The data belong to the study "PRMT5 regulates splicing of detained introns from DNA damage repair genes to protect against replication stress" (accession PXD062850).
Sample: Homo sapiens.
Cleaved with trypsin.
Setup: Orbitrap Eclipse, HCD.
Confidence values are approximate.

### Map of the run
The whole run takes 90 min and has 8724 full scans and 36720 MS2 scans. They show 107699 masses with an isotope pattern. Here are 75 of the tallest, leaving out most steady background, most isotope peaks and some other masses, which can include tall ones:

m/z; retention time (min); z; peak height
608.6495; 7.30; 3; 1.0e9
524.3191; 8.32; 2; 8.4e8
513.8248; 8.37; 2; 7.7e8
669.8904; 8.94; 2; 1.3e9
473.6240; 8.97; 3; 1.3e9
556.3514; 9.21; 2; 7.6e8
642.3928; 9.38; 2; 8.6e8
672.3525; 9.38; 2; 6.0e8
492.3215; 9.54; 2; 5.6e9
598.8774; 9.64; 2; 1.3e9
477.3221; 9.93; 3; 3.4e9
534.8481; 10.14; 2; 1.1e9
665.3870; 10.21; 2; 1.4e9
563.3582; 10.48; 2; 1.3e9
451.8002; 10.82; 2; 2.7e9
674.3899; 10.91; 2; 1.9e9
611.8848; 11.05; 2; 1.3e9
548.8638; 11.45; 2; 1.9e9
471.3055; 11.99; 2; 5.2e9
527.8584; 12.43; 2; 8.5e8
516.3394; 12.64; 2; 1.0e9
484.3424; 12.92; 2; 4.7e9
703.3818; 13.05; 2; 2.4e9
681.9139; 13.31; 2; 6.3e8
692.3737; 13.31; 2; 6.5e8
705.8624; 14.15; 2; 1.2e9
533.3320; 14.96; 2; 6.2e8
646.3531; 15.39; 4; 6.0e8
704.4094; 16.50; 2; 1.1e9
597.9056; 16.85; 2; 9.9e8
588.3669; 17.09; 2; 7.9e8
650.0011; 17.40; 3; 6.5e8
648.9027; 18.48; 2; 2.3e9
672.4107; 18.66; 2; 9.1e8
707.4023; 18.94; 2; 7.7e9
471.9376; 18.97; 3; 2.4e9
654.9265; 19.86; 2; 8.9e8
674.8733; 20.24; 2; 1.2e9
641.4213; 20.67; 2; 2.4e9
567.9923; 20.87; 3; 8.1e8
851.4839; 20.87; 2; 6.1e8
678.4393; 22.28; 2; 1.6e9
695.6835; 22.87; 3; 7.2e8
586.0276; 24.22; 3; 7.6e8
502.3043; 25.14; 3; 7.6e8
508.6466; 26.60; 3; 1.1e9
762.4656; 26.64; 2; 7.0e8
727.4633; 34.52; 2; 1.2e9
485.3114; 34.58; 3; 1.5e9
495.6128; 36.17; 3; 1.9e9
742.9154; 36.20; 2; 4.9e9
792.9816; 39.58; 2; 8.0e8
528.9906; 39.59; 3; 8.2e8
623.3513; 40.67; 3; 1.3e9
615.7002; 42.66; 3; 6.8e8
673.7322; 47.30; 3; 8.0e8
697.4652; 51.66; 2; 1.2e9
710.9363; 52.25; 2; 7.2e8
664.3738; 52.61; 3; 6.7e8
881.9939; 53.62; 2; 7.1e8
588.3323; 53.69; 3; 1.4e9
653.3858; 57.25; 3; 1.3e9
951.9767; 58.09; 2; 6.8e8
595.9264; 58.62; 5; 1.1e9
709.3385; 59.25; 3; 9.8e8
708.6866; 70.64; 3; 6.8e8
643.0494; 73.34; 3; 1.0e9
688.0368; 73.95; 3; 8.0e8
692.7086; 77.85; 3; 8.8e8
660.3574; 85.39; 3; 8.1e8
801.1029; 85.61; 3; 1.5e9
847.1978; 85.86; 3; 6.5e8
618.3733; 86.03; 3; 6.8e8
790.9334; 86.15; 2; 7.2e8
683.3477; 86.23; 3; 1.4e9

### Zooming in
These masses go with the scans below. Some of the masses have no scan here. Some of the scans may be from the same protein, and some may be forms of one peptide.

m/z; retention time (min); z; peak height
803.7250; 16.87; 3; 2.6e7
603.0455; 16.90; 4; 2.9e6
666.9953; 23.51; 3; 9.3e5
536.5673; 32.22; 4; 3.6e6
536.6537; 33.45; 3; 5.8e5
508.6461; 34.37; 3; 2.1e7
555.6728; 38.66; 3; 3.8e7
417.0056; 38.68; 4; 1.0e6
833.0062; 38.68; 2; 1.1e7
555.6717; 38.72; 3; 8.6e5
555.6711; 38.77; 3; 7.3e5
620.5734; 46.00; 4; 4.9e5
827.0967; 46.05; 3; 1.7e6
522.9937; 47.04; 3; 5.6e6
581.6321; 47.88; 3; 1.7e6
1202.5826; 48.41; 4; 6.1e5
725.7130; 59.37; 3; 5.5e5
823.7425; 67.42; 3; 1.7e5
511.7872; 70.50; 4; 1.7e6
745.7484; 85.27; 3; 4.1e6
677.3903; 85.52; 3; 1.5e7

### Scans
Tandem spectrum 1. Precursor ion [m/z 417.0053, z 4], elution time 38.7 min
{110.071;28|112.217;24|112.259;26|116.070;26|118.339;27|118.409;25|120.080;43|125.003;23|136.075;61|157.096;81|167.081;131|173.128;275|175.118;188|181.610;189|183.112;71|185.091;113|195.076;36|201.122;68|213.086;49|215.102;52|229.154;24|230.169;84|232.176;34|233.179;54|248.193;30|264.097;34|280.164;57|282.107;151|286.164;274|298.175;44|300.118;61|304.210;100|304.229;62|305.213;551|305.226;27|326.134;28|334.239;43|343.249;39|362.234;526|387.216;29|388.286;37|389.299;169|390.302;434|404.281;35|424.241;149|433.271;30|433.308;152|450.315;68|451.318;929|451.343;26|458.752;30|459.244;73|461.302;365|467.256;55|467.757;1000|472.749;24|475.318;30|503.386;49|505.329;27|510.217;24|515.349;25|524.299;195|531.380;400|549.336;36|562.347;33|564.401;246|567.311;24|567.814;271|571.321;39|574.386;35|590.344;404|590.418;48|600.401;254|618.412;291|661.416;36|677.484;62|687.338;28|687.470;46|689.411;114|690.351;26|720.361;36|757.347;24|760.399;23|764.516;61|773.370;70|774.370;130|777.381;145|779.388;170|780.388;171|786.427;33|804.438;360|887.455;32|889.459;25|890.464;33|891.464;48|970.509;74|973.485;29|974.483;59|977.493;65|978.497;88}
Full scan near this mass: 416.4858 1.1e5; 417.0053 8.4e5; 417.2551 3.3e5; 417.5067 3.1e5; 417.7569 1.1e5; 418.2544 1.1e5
Proposed sequence: (tmtpro)-GVEVDPSLIK(tmtpro)
Certainty: almost certain, 99%
Lower-ranked matches: none found
Protein: Dynamin-like GTPase OPA1, mitochondrial (OPA1, O60313)
Assignments: 451.318: y1 +K(tmtpro); 564.401: y2 +I; 677.484: y3 +L; 764.516: y4 +S; 362.234: b1 +(tmtpro)-G; 461.302: b2 +V; 590.344: b3 +E; 689.411: b4 +V; 804.438: b5 +D; 786.427: b5-H2O; 970.509: b7-H2O; 334.239: a1; 433.308: a2; 562.347: a3; 661.416: a4; 280.164: internal-PSL-H2O; 282.107: internal-DPS-H2O; 298.175: internal-PSL; 300.118: internal-DPS; 305.213: intact tag

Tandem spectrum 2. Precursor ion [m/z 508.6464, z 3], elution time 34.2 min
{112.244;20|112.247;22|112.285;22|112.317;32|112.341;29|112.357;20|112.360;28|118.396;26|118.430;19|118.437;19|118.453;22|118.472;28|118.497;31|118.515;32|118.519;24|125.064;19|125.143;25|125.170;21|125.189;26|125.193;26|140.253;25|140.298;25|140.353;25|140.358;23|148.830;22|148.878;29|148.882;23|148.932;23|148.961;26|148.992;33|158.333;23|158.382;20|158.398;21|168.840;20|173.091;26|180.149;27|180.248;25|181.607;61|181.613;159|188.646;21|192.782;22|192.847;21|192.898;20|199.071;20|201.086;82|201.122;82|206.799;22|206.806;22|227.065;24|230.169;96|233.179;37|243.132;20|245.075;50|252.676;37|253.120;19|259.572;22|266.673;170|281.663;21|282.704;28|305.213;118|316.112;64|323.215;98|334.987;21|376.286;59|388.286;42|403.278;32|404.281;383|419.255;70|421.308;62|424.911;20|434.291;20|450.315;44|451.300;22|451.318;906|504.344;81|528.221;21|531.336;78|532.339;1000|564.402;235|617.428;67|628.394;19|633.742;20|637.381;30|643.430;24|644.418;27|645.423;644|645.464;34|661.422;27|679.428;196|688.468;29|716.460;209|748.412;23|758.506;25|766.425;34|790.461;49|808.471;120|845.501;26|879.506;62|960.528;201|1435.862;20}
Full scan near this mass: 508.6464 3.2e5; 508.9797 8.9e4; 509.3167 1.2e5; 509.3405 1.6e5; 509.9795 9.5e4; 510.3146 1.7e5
Proposed sequence: (tmtpro)-VQLAEDLK(tmtpro)
Certainty: almost certain, 99%
Lower-ranked matches: none found
Protein: Dynamin-like GTPase OPA1, mitochondrial (OPA1, O60313)
Assignments: 451.318: y1 +K(tmtpro); 564.402: y2 +L; 282.704: y2 2+; 679.428: y3 +D; 808.471: y4 +E; 879.506: y5 +A; 404.281: b1 +(tmtpro)-V; 532.339: b2 +Q; 645.423: b3 +L; 716.460: b4 +A; 845.501: b5 +E; 960.528: b6 +D; 434.291: y1-NH3; 661.422: y3-H2O; 790.461: y4-H2O; 628.394: b3-NH3; 376.286: a1; 504.344: a2; 617.428: a3; 688.468: a4; 173.091: internal-AE-CO; 201.086: internal-AE; 227.065: internal-ED-H2O; 245.075: internal-ED; 316.112: internal-AED; 305.213: intact tag

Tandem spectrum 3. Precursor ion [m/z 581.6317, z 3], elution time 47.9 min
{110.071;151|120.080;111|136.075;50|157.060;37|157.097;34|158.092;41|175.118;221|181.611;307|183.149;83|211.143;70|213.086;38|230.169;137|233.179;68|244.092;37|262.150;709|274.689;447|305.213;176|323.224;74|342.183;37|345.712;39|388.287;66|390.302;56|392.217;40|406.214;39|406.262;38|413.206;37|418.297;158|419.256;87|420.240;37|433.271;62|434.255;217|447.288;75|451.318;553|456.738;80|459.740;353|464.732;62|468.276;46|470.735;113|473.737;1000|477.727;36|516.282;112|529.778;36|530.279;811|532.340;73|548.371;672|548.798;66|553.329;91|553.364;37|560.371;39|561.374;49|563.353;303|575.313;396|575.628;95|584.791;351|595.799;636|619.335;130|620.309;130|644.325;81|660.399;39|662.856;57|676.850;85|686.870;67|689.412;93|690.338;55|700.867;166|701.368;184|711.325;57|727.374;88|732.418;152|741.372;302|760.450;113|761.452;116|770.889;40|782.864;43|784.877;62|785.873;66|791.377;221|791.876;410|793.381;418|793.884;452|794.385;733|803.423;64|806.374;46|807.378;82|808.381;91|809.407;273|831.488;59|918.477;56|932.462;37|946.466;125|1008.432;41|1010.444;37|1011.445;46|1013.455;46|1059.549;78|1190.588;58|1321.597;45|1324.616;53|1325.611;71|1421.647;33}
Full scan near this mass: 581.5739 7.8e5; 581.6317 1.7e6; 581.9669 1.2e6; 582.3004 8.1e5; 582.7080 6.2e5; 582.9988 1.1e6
Proposed sequence: (tmtpro)-NLQEEIDALESR + a sodium ion in place of a proton (+21.982 Da) (site open)
Certainty: about even, 40%
Lower-ranked matches: another sequence or form, about even, 60%
Protein: Prefoldin subunit 4 (PFDN4, Q9NQP4), if the peptide is right
Assignments: 175.118: y1 +R; 262.150: y2 +S; 575.313: y5 +ALE; 413.206: y7 2+ +ID(na); 477.727: y8 2+ +E; 419.256: b1 +(tmtpro)-N; 532.340: b2 +L; 660.399: b3 +Q; 918.477: b5 +EE; 158.092: y1-NH3; 808.381: y7-NH3; 575.628: precursor-H2O 3+; 305.213: intact tag

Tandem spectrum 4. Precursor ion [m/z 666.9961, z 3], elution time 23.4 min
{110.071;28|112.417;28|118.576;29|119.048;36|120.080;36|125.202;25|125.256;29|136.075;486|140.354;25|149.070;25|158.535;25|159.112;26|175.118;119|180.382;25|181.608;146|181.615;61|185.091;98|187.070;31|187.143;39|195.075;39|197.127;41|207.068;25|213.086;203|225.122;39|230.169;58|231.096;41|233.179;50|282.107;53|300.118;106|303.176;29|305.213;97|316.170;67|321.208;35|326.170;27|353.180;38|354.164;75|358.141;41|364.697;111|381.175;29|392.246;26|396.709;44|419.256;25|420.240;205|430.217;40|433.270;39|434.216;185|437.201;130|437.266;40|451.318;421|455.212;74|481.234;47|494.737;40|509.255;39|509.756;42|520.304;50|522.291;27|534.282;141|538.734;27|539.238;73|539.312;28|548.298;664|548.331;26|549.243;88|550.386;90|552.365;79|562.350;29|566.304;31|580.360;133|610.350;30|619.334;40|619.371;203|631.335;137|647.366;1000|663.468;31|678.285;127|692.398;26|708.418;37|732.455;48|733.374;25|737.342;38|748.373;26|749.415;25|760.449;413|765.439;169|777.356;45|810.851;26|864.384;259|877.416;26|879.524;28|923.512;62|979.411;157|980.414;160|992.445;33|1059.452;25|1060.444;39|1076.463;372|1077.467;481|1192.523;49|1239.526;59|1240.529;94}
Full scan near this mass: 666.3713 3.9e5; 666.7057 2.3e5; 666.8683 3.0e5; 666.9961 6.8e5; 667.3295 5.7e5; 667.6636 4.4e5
Proposed sequence: (tmtpro)-DQVIYPDSVEDMQR
Certainty: almost certain, 99%
Lower-ranked matches: none found
Protein: ATP-binding cassette sub-family D member 1 (ABCD1, P33897)
Assignments: 175.118: y1 +R; 303.176: y2 +Q; 434.216: y3 +M; 549.243: y4 +D; 678.285: y5 +E; 777.356: y6 +V; 864.384: y7 +S; 979.411: y8 +D; 1076.463: y9 +P; 538.734: y9 2+; 1239.526: y10 +Y; 420.240: b1 +(tmtpro)-D; 548.298: b2 +Q; 647.366: b3 +V; 760.449: b4 +I; 923.512: b5 +Y; 392.246: a1; 520.304: a2; 619.371: a3; 732.455: a4; 185.091: internal-PD-CO; 213.086: internal-PD; 282.107: internal-PDS-H2O; 300.118: internal-PDS; 136.075: imm Y; 305.213: intact tag; 980.414: y8 isotope; 1077.467: y9 isotope

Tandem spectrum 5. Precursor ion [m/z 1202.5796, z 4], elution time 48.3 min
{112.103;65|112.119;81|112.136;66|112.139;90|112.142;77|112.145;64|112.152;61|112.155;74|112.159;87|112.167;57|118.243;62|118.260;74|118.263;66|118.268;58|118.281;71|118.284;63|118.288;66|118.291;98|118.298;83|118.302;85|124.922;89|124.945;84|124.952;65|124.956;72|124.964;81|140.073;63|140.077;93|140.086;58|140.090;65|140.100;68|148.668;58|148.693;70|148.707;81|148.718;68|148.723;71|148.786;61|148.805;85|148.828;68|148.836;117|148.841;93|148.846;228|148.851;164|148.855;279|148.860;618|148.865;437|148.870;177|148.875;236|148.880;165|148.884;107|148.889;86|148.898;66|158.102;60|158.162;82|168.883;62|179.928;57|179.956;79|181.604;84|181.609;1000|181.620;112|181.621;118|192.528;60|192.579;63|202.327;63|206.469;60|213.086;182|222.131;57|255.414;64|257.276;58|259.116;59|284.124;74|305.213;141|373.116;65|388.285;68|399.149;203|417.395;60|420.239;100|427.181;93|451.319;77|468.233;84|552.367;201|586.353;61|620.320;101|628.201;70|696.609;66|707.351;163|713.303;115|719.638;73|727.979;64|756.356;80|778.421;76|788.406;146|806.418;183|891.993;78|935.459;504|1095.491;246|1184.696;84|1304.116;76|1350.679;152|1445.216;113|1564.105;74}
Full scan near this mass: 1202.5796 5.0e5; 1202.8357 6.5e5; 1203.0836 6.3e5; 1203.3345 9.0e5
Proposed sequence: (tmtpro)-DAESVEC(cam)PDADSLNIPDVDEEGYSIK(tmtpro)PETNQNDTK(tmtpro)
Certainty: highly likely, 90%
Lower-ranked matches: none found
Protein: F-BAR domain only protein 2 (FCHO2, Q0JRZ9)
Assignments: 451.319: y1 +K(tmtpro); 552.367: y2 +T; 1350.679: y9; 891.993: y10 2+ +K(tmtpro); 420.239: b1 +(tmtpro)-D; 620.320: b3 +AE; 707.351: b4 +S; 806.418: b5 +V; 935.459: b6 +E; 1095.491: b7 +C(cam); 788.406: b5-H2O; 778.421: a5; 305.213: intact tag

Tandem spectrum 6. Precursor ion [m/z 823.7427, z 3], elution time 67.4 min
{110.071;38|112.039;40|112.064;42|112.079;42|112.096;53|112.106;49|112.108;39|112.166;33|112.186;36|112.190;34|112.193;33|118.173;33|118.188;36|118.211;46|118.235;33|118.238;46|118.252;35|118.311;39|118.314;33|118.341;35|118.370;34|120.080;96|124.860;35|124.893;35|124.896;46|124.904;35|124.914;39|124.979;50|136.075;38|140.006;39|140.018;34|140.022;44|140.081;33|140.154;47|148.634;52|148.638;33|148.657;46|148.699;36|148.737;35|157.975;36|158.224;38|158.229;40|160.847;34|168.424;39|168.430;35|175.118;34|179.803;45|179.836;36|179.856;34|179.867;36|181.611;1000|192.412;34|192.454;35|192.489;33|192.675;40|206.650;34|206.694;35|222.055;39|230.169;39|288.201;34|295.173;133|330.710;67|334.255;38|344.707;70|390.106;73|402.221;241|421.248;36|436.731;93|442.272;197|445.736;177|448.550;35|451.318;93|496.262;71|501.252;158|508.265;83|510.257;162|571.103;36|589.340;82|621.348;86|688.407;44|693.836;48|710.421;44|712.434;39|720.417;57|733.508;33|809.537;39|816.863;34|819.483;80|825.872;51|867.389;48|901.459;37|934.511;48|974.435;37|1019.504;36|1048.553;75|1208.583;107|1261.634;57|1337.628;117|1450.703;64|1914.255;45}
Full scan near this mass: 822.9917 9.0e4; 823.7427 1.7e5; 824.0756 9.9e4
Proposed sequence: (tmtpro)-HFVDSELEC(cam)NDVVLFWR
Certainty: almost certain, 99%
Lower-ranked matches: none found
Protein: Dynamin-like GTPase OPA1, mitochondrial (OPA1, O60313)
Assignments: 175.118: y1 +R; 508.265: y3 +FW; 621.348: y4 +L; 720.417: y5 +V; 819.483: y6 +V; 934.511: y7 +D; 1048.553: y8 +N; 1208.583: y9 +C(cam); 1337.628: y10 +E; 1450.703: y11 +L; 442.272: b1 +(tmtpro)-H; 589.340: b2 +F; 295.173: b2 2+; 688.407: b3 +V; 344.707: b3 2+; 402.221: b4 2+ +D; 445.736: b5 2+ +S; 1019.504: b6 +E; 510.257: b6 2+; 1261.634: b8 +LE; 825.872: b11 2+ +C(cam)ND; 436.731: b5-H2O 2+; 501.252: b6-H2O 2+; 816.863: b11-H2O 2+; 390.106: internal-C(cam)ND; 110.071: imm H; 120.080: imm F

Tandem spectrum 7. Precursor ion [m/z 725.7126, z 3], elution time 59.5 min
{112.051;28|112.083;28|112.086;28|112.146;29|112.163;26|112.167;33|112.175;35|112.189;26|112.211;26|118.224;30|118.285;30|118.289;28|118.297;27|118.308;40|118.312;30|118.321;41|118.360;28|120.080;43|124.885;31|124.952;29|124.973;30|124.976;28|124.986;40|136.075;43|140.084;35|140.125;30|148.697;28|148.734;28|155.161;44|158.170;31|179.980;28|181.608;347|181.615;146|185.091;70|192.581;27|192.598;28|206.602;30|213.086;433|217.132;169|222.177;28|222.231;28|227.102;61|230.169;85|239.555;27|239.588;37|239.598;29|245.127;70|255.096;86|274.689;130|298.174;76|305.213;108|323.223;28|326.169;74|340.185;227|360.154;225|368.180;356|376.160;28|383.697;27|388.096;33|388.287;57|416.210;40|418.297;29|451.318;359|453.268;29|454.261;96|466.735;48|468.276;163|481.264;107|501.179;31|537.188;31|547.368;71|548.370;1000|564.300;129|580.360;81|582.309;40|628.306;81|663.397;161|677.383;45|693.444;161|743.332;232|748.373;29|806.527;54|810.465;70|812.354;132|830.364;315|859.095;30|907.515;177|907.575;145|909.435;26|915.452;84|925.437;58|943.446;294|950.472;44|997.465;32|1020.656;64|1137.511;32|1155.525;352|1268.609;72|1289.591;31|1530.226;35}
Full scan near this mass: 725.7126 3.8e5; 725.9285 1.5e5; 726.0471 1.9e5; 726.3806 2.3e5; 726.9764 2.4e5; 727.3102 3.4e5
Proposed sequence: (tmtpro)-YC(cam)N(deam)SLPDIPFDPK(tmtpro)
Certainty: almost certain, 99%
Lower-ranked matches: none found
Protein: RNA polymerase II-associated factor 1 homolog (PAF1, Q8N7H5)
Assignments: 451.318: y1 +K(tmtpro); 548.370: y2 +P; 274.689: y2 2+; 663.397: y3 +D; 810.465: y4 +F; 907.515: y5 +P; 454.261: y5 2+; 468.276: b1 +(tmtpro)-Y; 628.306: b2 +C(cam); 743.332: b3 +N(deam); 830.364: b4 +S; 943.446: b5 +L; 1155.525: b7 +PD; 1268.609: b8 +I; 812.354: b4-H2O; 925.437: b5-H2O; 1137.511: b7-H2O; 915.452: a5; 185.091: internal-PD-CO; 213.086: internal-PD; 217.132: internal-PF-CO; 245.127: internal-PF; 298.174: internal-SLP; 326.169: internal-LPD; 360.154: internal-PFD; 120.080: imm F; 136.075: imm Y; 305.213: intact tag

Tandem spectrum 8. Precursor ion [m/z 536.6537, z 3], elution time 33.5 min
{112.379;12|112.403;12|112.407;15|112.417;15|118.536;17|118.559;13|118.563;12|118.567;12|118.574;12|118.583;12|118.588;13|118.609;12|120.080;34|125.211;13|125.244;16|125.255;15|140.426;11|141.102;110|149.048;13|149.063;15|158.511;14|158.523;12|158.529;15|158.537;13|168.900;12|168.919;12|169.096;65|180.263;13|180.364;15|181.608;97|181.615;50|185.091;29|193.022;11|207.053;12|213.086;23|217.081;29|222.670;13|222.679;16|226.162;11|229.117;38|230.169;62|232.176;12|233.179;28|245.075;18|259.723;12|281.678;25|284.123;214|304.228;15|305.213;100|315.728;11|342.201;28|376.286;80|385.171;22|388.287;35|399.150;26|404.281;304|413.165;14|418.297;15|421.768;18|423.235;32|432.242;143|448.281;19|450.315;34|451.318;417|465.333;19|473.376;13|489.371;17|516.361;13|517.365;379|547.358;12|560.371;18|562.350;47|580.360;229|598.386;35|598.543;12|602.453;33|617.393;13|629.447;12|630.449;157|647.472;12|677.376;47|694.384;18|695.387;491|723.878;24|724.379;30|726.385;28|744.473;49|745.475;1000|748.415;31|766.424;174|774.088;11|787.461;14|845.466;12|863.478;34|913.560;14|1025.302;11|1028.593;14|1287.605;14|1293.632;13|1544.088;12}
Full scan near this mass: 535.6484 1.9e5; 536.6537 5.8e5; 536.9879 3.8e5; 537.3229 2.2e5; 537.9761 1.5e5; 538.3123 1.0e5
Proposed sequence: (tmtpro)-VLLDPADEK(tmtpro)
Certainty: almost certain, 99%
Lower-ranked matches: none found
Protein: RNA polymerase II-associated factor 1 homolog (PAF1, Q8N7H5)
Assignments: 451.318: y1 +K(tmtpro); 226.162: y1 2+; 580.360: y2 +E; 695.387: y3 +D; 766.424: y4 +A; 863.478: y5 +P; 432.242: y5 2+; 404.281: b1 +(tmtpro)-V; 517.365: b2 +L; 630.449: b3 +L; 745.475: b4 +D; 913.560: b6 +PA; 1028.593: b7 +D; 562.350: y2-H2O; 281.678: y2-H2O 2+; 677.376: y3-H2O; 748.415: y4-H2O; 845.466: y5-H2O; 423.235: y5-H2O 2+; 376.286: a1; 489.371: a2; 602.453: a3; 141.102: internal-PA-CO; 169.096: internal-PA; 185.091: internal-DP-CO; 213.086: internal-DP; 217.081: internal-DE-CO; 229.117: internal-LD; 245.075: internal-DE; 284.123: internal-DPA; 342.201: internal-LLD; 399.150: internal-DPAD; 413.165: internal-PADE; 305.213: intact tag

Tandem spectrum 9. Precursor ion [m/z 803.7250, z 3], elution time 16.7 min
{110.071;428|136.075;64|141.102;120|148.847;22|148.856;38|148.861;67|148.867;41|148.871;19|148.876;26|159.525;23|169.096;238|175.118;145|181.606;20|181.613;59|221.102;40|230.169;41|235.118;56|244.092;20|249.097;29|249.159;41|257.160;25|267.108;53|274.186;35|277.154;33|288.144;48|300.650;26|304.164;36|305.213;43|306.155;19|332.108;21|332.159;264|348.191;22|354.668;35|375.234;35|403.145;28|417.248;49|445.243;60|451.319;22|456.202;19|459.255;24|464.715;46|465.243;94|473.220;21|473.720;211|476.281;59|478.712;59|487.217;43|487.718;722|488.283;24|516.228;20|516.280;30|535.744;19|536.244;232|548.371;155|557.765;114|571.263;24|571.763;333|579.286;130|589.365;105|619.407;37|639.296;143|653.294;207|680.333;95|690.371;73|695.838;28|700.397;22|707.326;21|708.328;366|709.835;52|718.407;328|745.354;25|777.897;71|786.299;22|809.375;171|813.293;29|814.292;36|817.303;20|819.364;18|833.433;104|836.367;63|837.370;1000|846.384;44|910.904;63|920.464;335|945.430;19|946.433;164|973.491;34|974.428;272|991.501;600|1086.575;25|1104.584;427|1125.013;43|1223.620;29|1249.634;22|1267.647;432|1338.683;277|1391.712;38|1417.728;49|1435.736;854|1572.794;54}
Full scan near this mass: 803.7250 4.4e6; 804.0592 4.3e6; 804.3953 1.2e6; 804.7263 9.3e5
Proposed sequence: (tmtpro)-C(cam)NEEHPAYLASDEITTVR
Certainty: almost certain, 99%
Lower-ranked matches: none found
Protein: Dynamin-like GTPase OPA1, mitochondrial (OPA1, O60313)
Assignments: 175.118: y1 +R; 274.186: y2 +V; 375.234: y3 +T; 476.281: y4 +T; 589.365: y5 +I; 718.407: y6 +E; 833.433: y7 +D; 920.464: y8 +S; 991.501: y9 +A; 1104.584: y10 +L; 1267.647: y11 +Y; 1338.683: y12 +A; 1435.736: y13 +P; 1572.794: y14 +H; 465.243: b1 +(tmtpro)-C(cam); 579.286: b2 +N; 708.328: b3 +E; 837.370: b4 +E; 974.428: b5 +H; 487.718: b5 2+; 536.244: b6 2+ +P; 571.763: b7 2+ +A; 653.294: b8 2+ +Y; 709.835: b9 2+ +L; 745.354: b10 2+ +A; 846.384: b12 2+ +SD; 910.904: b13 2+ +E; 257.160: y2-NH3; 459.255: y4-NH3; 700.397: y6-H2O; 973.491: y9-H2O; 1086.575: y10-H2O; 1249.634: y11-H2O; 1417.728: y13-H2O; 777.897: y14-H2O 2+; 819.364: b4-H2O; 478.712: b5-H2O 2+; 680.333: a3; 809.375: a4; 946.433: a5; 141.102: internal-PA-CO; 169.096: internal-PA; 235.118: internal-HP; 244.092: internal-NE; 249.097: internal-EH-H2O; 249.159: internal-YL-CO; 267.108: internal-EH; 277.154: internal-YL; 306.155: internal-HPA; 332.108: internal-SDE; 332.159: internal-PAY; 348.191: internal-AYL; 403.145: internal-ASDE; 445.243: internal-PAYL; 516.280: internal-PAYLA; 110.071: imm H; 136.075: imm Y; 305.213: intact tag

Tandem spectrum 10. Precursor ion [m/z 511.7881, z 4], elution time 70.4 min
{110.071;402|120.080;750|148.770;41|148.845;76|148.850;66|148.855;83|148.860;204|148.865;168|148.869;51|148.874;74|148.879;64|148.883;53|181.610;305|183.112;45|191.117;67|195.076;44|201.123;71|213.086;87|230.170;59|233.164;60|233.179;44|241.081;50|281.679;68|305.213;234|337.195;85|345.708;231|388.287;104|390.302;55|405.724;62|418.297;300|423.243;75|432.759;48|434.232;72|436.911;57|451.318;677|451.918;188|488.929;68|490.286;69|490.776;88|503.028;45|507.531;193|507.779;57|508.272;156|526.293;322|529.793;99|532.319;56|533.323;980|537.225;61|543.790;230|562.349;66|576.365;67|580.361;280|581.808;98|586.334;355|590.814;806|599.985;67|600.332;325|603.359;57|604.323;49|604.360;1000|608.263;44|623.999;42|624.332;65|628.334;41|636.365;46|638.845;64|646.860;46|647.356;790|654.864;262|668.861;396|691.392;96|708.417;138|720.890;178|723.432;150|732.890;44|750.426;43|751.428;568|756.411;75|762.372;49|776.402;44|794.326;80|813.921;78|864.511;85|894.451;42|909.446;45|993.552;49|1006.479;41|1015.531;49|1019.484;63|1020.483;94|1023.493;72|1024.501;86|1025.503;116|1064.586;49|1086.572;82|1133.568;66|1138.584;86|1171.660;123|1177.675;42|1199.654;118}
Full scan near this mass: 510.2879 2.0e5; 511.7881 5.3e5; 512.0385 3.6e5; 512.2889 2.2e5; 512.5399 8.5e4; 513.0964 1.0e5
Proposed sequence: not identified

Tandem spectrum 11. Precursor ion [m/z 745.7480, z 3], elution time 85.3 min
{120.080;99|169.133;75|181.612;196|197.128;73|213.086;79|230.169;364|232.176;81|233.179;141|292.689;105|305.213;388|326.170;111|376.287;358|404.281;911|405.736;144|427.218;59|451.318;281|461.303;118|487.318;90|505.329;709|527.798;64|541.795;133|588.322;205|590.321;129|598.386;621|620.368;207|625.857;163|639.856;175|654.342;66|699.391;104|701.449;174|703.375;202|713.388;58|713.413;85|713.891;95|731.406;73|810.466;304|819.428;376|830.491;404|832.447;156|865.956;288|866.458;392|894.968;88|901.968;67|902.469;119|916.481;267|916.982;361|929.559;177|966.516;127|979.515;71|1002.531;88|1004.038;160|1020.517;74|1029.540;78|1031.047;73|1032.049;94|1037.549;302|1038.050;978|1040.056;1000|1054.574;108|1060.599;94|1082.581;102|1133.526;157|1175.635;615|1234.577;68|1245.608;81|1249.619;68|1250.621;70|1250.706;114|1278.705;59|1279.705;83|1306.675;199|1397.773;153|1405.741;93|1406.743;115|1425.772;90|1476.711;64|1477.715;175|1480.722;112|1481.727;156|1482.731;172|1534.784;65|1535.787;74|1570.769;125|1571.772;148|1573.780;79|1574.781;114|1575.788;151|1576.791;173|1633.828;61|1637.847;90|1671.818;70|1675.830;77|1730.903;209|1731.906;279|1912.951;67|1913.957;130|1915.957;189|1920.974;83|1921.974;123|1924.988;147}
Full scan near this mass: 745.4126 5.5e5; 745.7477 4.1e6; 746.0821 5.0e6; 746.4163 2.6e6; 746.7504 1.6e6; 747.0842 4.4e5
Proposed sequence: none found

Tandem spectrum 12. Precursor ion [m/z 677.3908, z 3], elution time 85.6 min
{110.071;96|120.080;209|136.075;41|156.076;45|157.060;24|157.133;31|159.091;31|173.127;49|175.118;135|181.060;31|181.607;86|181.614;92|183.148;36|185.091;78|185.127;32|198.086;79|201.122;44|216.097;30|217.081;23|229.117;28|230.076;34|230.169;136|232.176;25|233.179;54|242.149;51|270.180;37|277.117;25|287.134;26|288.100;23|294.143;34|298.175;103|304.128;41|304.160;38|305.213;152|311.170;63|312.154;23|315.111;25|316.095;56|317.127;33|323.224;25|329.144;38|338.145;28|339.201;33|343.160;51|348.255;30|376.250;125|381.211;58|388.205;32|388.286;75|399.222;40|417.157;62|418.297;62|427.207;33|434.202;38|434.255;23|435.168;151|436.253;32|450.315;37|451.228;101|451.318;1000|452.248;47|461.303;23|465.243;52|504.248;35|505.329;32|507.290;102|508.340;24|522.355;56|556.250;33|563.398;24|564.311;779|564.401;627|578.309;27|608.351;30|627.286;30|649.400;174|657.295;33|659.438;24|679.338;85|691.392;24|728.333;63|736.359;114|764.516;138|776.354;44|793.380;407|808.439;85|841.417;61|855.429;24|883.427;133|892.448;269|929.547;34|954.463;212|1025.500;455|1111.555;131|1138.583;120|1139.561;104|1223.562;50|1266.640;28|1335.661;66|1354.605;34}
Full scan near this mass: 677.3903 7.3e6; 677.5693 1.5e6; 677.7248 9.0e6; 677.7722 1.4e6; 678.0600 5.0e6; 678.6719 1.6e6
Proposed sequence: (ac)-AALTAEHFAALQSLLK(tmtpro)
Certainty: almost certain, 99%
Lower-ranked matches: none found
Protein: COMM domain-containing protein 9 (COMMD9, Q9P000)
Assignments: 451.318: y1 +K(tmtpro); 564.401: y2 +L; 764.516: y4 +SL; 185.091: b2 +(ac)-AA; 298.175: b3 +L; 399.222: b4 +T; 736.359: b7 +AEH; 883.427: b8 +F; 954.463: b9 +A; 1025.500: b10 +A; 1138.583: b11 +L; 1266.640: b12 +Q; 381.211: b4-H2O; 452.248: b5-H2O; 504.248: b10-H2O 2+; 1335.661: b13-H2O; 270.180: a3; 855.429: a8; 338.145: internal-AEH; 427.207: internal-HFAA; 110.071: imm H; 120.080: imm F; 305.213: intact tag

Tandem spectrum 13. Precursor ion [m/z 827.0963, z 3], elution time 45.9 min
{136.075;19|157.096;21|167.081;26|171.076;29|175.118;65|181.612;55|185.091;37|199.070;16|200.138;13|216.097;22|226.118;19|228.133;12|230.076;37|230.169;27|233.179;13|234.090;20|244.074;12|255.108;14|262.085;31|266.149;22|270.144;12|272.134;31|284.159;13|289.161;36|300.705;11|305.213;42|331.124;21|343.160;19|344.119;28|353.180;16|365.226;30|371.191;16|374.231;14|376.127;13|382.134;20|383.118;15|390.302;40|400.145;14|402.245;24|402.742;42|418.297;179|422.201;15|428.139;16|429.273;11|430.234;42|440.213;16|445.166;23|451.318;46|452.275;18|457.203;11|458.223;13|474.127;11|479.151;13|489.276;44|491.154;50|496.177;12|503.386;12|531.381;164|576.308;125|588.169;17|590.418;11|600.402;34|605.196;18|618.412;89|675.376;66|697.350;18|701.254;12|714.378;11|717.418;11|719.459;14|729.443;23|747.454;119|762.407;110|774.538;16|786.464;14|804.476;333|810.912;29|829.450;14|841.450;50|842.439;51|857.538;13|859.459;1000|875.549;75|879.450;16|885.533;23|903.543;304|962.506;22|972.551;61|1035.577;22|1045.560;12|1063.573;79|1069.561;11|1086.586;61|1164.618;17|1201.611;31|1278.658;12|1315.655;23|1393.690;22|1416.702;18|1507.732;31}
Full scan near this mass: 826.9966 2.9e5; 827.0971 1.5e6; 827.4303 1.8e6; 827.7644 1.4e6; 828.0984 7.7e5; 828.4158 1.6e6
Proposed sequence: (tmtpro)-LLSEGVC(cam)TNDNIPSVSSINR
Certainty: almost certain, 99%
Lower-ranked matches: none found
Protein: Paired box protein Pax-6 (PAX6, P26367)
Assignments: 175.118: y1 +R; 289.161: y2 +N; 402.245: y3 +I; 489.276: y4 +S; 576.308: y5 +S; 675.376: y6 +V; 762.407: y7 +S; 859.459: y8 +P; 430.234: y8 2+; 972.551: y9 +I; 1086.586: y10 +N; 1201.611: y11 +D; 1315.655: y12 +N; 1416.702: y13 +T; 418.297: b1 +(tmtpro)-L; 531.381: b2 +L; 618.412: b3 +S; 747.454: b4 +E; 804.476: b5 +G; 903.543: b6 +V; 1063.573: b7 +C(cam); 1164.618: b8 +T; 1278.658: b9 +N; 1393.690: b10 +D; 1507.732: b11 +N; 272.134: y2-NH3; 841.450: y8-H2O; 842.439: y8-NH3; 1069.561: y10-NH3; 600.402: b3-H2O; 729.443: b4-H2O; 786.464: b5-H2O; 885.533: b6-H2O; 1045.560: b7-H2O; 390.302: a1; 503.386: a2; 590.418: a3; 719.459: a4; 875.549: a6; 1035.577: a7; 157.096: internal-GV; 167.081: internal-PS-H2O; 185.091: internal-PS; 200.138: internal-NI-CO; 216.097: internal-TN; 228.133: internal-NI; 230.076: internal-ND; 234.090: internal-C(cam)T-CO; 244.074: internal-C(cam)T-H2O; 262.085: internal-C(cam)T; 266.149: internal-PSV-H2O; 284.159: internal-PSV; 331.124: internal-TND; 343.160: internal-DNI; 344.119: internal-NDN; 371.191: internal-PSVS; 376.127: internal-C(cam)TN; 440.213: internal-DNIP; 445.166: internal-TNDN; 457.203: internal-NDNI; 458.223: internal-PSVSS; 491.154: internal-C(cam)TND; 305.213: intact tag

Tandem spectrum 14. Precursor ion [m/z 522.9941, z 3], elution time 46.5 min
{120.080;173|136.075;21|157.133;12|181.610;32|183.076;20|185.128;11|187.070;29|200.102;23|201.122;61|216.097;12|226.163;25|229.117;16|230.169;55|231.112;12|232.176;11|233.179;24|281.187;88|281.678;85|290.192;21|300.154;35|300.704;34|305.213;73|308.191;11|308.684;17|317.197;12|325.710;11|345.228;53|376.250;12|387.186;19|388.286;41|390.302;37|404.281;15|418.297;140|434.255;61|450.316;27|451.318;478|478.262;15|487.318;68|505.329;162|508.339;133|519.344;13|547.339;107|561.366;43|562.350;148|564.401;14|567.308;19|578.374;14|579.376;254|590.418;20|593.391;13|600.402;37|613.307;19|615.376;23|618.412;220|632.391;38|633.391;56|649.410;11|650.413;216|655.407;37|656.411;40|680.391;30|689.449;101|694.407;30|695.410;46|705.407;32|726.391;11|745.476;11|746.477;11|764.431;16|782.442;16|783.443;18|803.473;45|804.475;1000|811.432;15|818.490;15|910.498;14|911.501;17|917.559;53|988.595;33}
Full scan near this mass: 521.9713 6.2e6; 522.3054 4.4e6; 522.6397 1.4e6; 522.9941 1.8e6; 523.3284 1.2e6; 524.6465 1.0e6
Proposed sequence: (tmtpro)-ISLADIAQK(tmtpro)
Certainty: almost certain, 99%
Lower-ranked matches: none found
Protein: 26S proteasome non-ATPase regulatory subunit 3 (PSMD3, O43242)
Assignments: 451.318: y1 +K(tmtpro); 226.163: y1 2+; 579.376: y2 +Q; 290.192: y2 2+; 650.413: y3 +A; 325.710: y3 2+; 418.297: b1 +(tmtpro)-I; 505.329: b2 +S; 618.412: b3 +L; 689.449: b4 +A; 804.475: b5 +D; 917.559: b6 +I; 988.595: b7 +A; 561.366: y2-H2O; 562.350: y2-NH3; 281.678: y2-NH3 2+; 633.391: y3-NH3; 317.197: y3-NH3 2+; 746.477: y4-NH3; 487.318: b2-H2O; 600.402: b3-H2O; 390.302: a1; 590.418: a3; 157.133: internal-LA-CO; 185.128: internal-LA; 187.070: internal-AD; 200.102: internal-AQ; 201.122: internal-SL; 229.117: internal-DI; 300.154: internal-LAD; 387.186: internal-SLAD; 305.213: intact tag

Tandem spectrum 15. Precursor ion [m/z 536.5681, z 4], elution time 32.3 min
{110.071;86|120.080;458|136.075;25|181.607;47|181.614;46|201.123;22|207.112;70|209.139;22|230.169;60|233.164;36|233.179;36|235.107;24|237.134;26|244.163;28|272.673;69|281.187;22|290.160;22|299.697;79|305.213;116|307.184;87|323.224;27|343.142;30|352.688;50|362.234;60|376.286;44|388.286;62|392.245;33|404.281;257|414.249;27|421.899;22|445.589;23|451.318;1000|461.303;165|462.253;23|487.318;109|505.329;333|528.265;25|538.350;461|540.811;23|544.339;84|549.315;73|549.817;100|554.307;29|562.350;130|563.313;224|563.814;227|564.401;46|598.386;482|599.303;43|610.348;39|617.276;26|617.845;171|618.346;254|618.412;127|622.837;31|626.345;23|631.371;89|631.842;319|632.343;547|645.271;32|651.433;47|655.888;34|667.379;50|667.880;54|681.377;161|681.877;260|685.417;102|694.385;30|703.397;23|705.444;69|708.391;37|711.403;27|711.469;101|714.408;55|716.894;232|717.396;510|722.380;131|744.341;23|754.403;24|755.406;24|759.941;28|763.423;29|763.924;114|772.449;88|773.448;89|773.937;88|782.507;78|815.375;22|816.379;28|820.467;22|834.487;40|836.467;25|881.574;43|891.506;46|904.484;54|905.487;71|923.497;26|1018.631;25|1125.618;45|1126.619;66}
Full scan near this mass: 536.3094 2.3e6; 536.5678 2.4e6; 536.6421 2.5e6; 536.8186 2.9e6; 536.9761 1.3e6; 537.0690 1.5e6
Proposed sequence: (tmtpro)-VTLSEGPHHVALFK(tmtpro)
Certainty: almost certain, 99%
Lower-ranked matches: none found
Protein: Dynamin-like GTPase OPA1, mitochondrial (OPA1, O60313)
Assignments: 451.318: y1 +K(tmtpro); 598.386: y2 +F; 299.697: y2 2+; 711.469: y3 +L; 782.507: y4 +A; 881.574: y5 +V; 1018.631: y6 +H; 763.423: y11 2+; 404.281: b1 +(tmtpro)-V; 505.329: b2 +T; 618.412: b3 +L; 705.444: b4 +S; 834.487: b5 +E; 891.506: b6 +G; 1125.618: b8 +PH; 563.313: b8 2+; 631.842: b9 2+ +H; 681.377: b10 2+ +V; 716.894: b11 2+ +A; 487.318: b2-H2O; 554.307: b8-H2O 2+; 622.837: b9-H2O 2+; 376.286: a1; 201.123: internal-LS; 209.139: internal-HV-CO; 237.134: internal-HV; 110.071: imm H; 120.080: imm F; 305.213: intact tag; 563.814: b8 2+ isotope; 681.877: b10 2+ isotope

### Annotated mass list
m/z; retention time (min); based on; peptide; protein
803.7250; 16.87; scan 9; (tmtpro)-C(cam)NEEHPAYLASDEITTVR; OPA1
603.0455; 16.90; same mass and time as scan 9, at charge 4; (tmtpro)-C(cam)NEEHPAYLASDEITTVR; OPA1
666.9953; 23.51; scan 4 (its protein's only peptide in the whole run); (tmtpro)-DQVIYPDSVEDMQR; ABCD1 (rests on one peptide)
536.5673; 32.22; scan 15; (tmtpro)-VTLSEGPHHVALFK(tmtpro); OPA1
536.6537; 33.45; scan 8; (tmtpro)-VLLDPADEK(tmtpro); PAF1
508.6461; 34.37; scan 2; (tmtpro)-VQLAEDLK(tmtpro); OPA1
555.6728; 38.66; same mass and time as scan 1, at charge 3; (tmtpro)-GVEVDPSLIK(tmtpro); OPA1
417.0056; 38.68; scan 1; (tmtpro)-GVEVDPSLIK(tmtpro); OPA1
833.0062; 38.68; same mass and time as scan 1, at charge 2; (tmtpro)-GVEVDPSLIK(tmtpro); OPA1
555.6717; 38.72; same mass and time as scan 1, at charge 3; (tmtpro)-GVEVDPSLIK(tmtpro); OPA1
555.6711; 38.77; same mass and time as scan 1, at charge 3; (tmtpro)-GVEVDPSLIK(tmtpro); OPA1
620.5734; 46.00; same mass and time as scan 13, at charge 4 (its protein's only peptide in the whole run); (tmtpro)-LLSEGVC(cam)TNDNIPSVSSINR; PAX6 (rests on one peptide)
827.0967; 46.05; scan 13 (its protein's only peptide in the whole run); (tmtpro)-LLSEGVC(cam)TNDNIPSVSSINR; PAX6 (rests on one peptide)
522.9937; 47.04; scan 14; (tmtpro)-ISLADIAQK(tmtpro); PSMD3
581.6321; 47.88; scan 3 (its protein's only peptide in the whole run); (tmtpro)-NLQEEIDALESR + a sodium ion in place of a proton (+21.982 Da) (site open) (only a guess); PFDN4, if the peptide is right (rests on one peptide)
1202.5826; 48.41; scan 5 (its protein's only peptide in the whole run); (tmtpro)-DAESVEC(cam)PDADSLNIPDVDEEGYSIK(tmtpro)PETNQNDTK(tmtpro); FCHO2 (rests on one peptide)
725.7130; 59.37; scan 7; (tmtpro)-YC(cam)N(deam)SLPDIPFDPK(tmtpro); PAF1
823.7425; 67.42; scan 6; (tmtpro)-HFVDSELEC(cam)NDVVLFWR; OPA1
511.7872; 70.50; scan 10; not assigned; -
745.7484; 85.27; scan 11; not assigned; -
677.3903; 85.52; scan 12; (ac)-AALTAEHFAALQSLLK(tmtpro); COMMD9

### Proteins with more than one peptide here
- Scans 1, 2, 6, 9 and 15: 5 peptides of Dynamin-like GTPase OPA1, mitochondrial (OPA1, O60313). These scans cover residues 329-342, 801-818, 825-834, 866-882 and 933-940 of its 960 residues.
- Scans 7 and 8: 2 peptides of RNA polymerase II-associated factor 1 homolog (PAF1, Q8N7H5). These scans cover residues 35-47 and 98-106 of its 531 residues.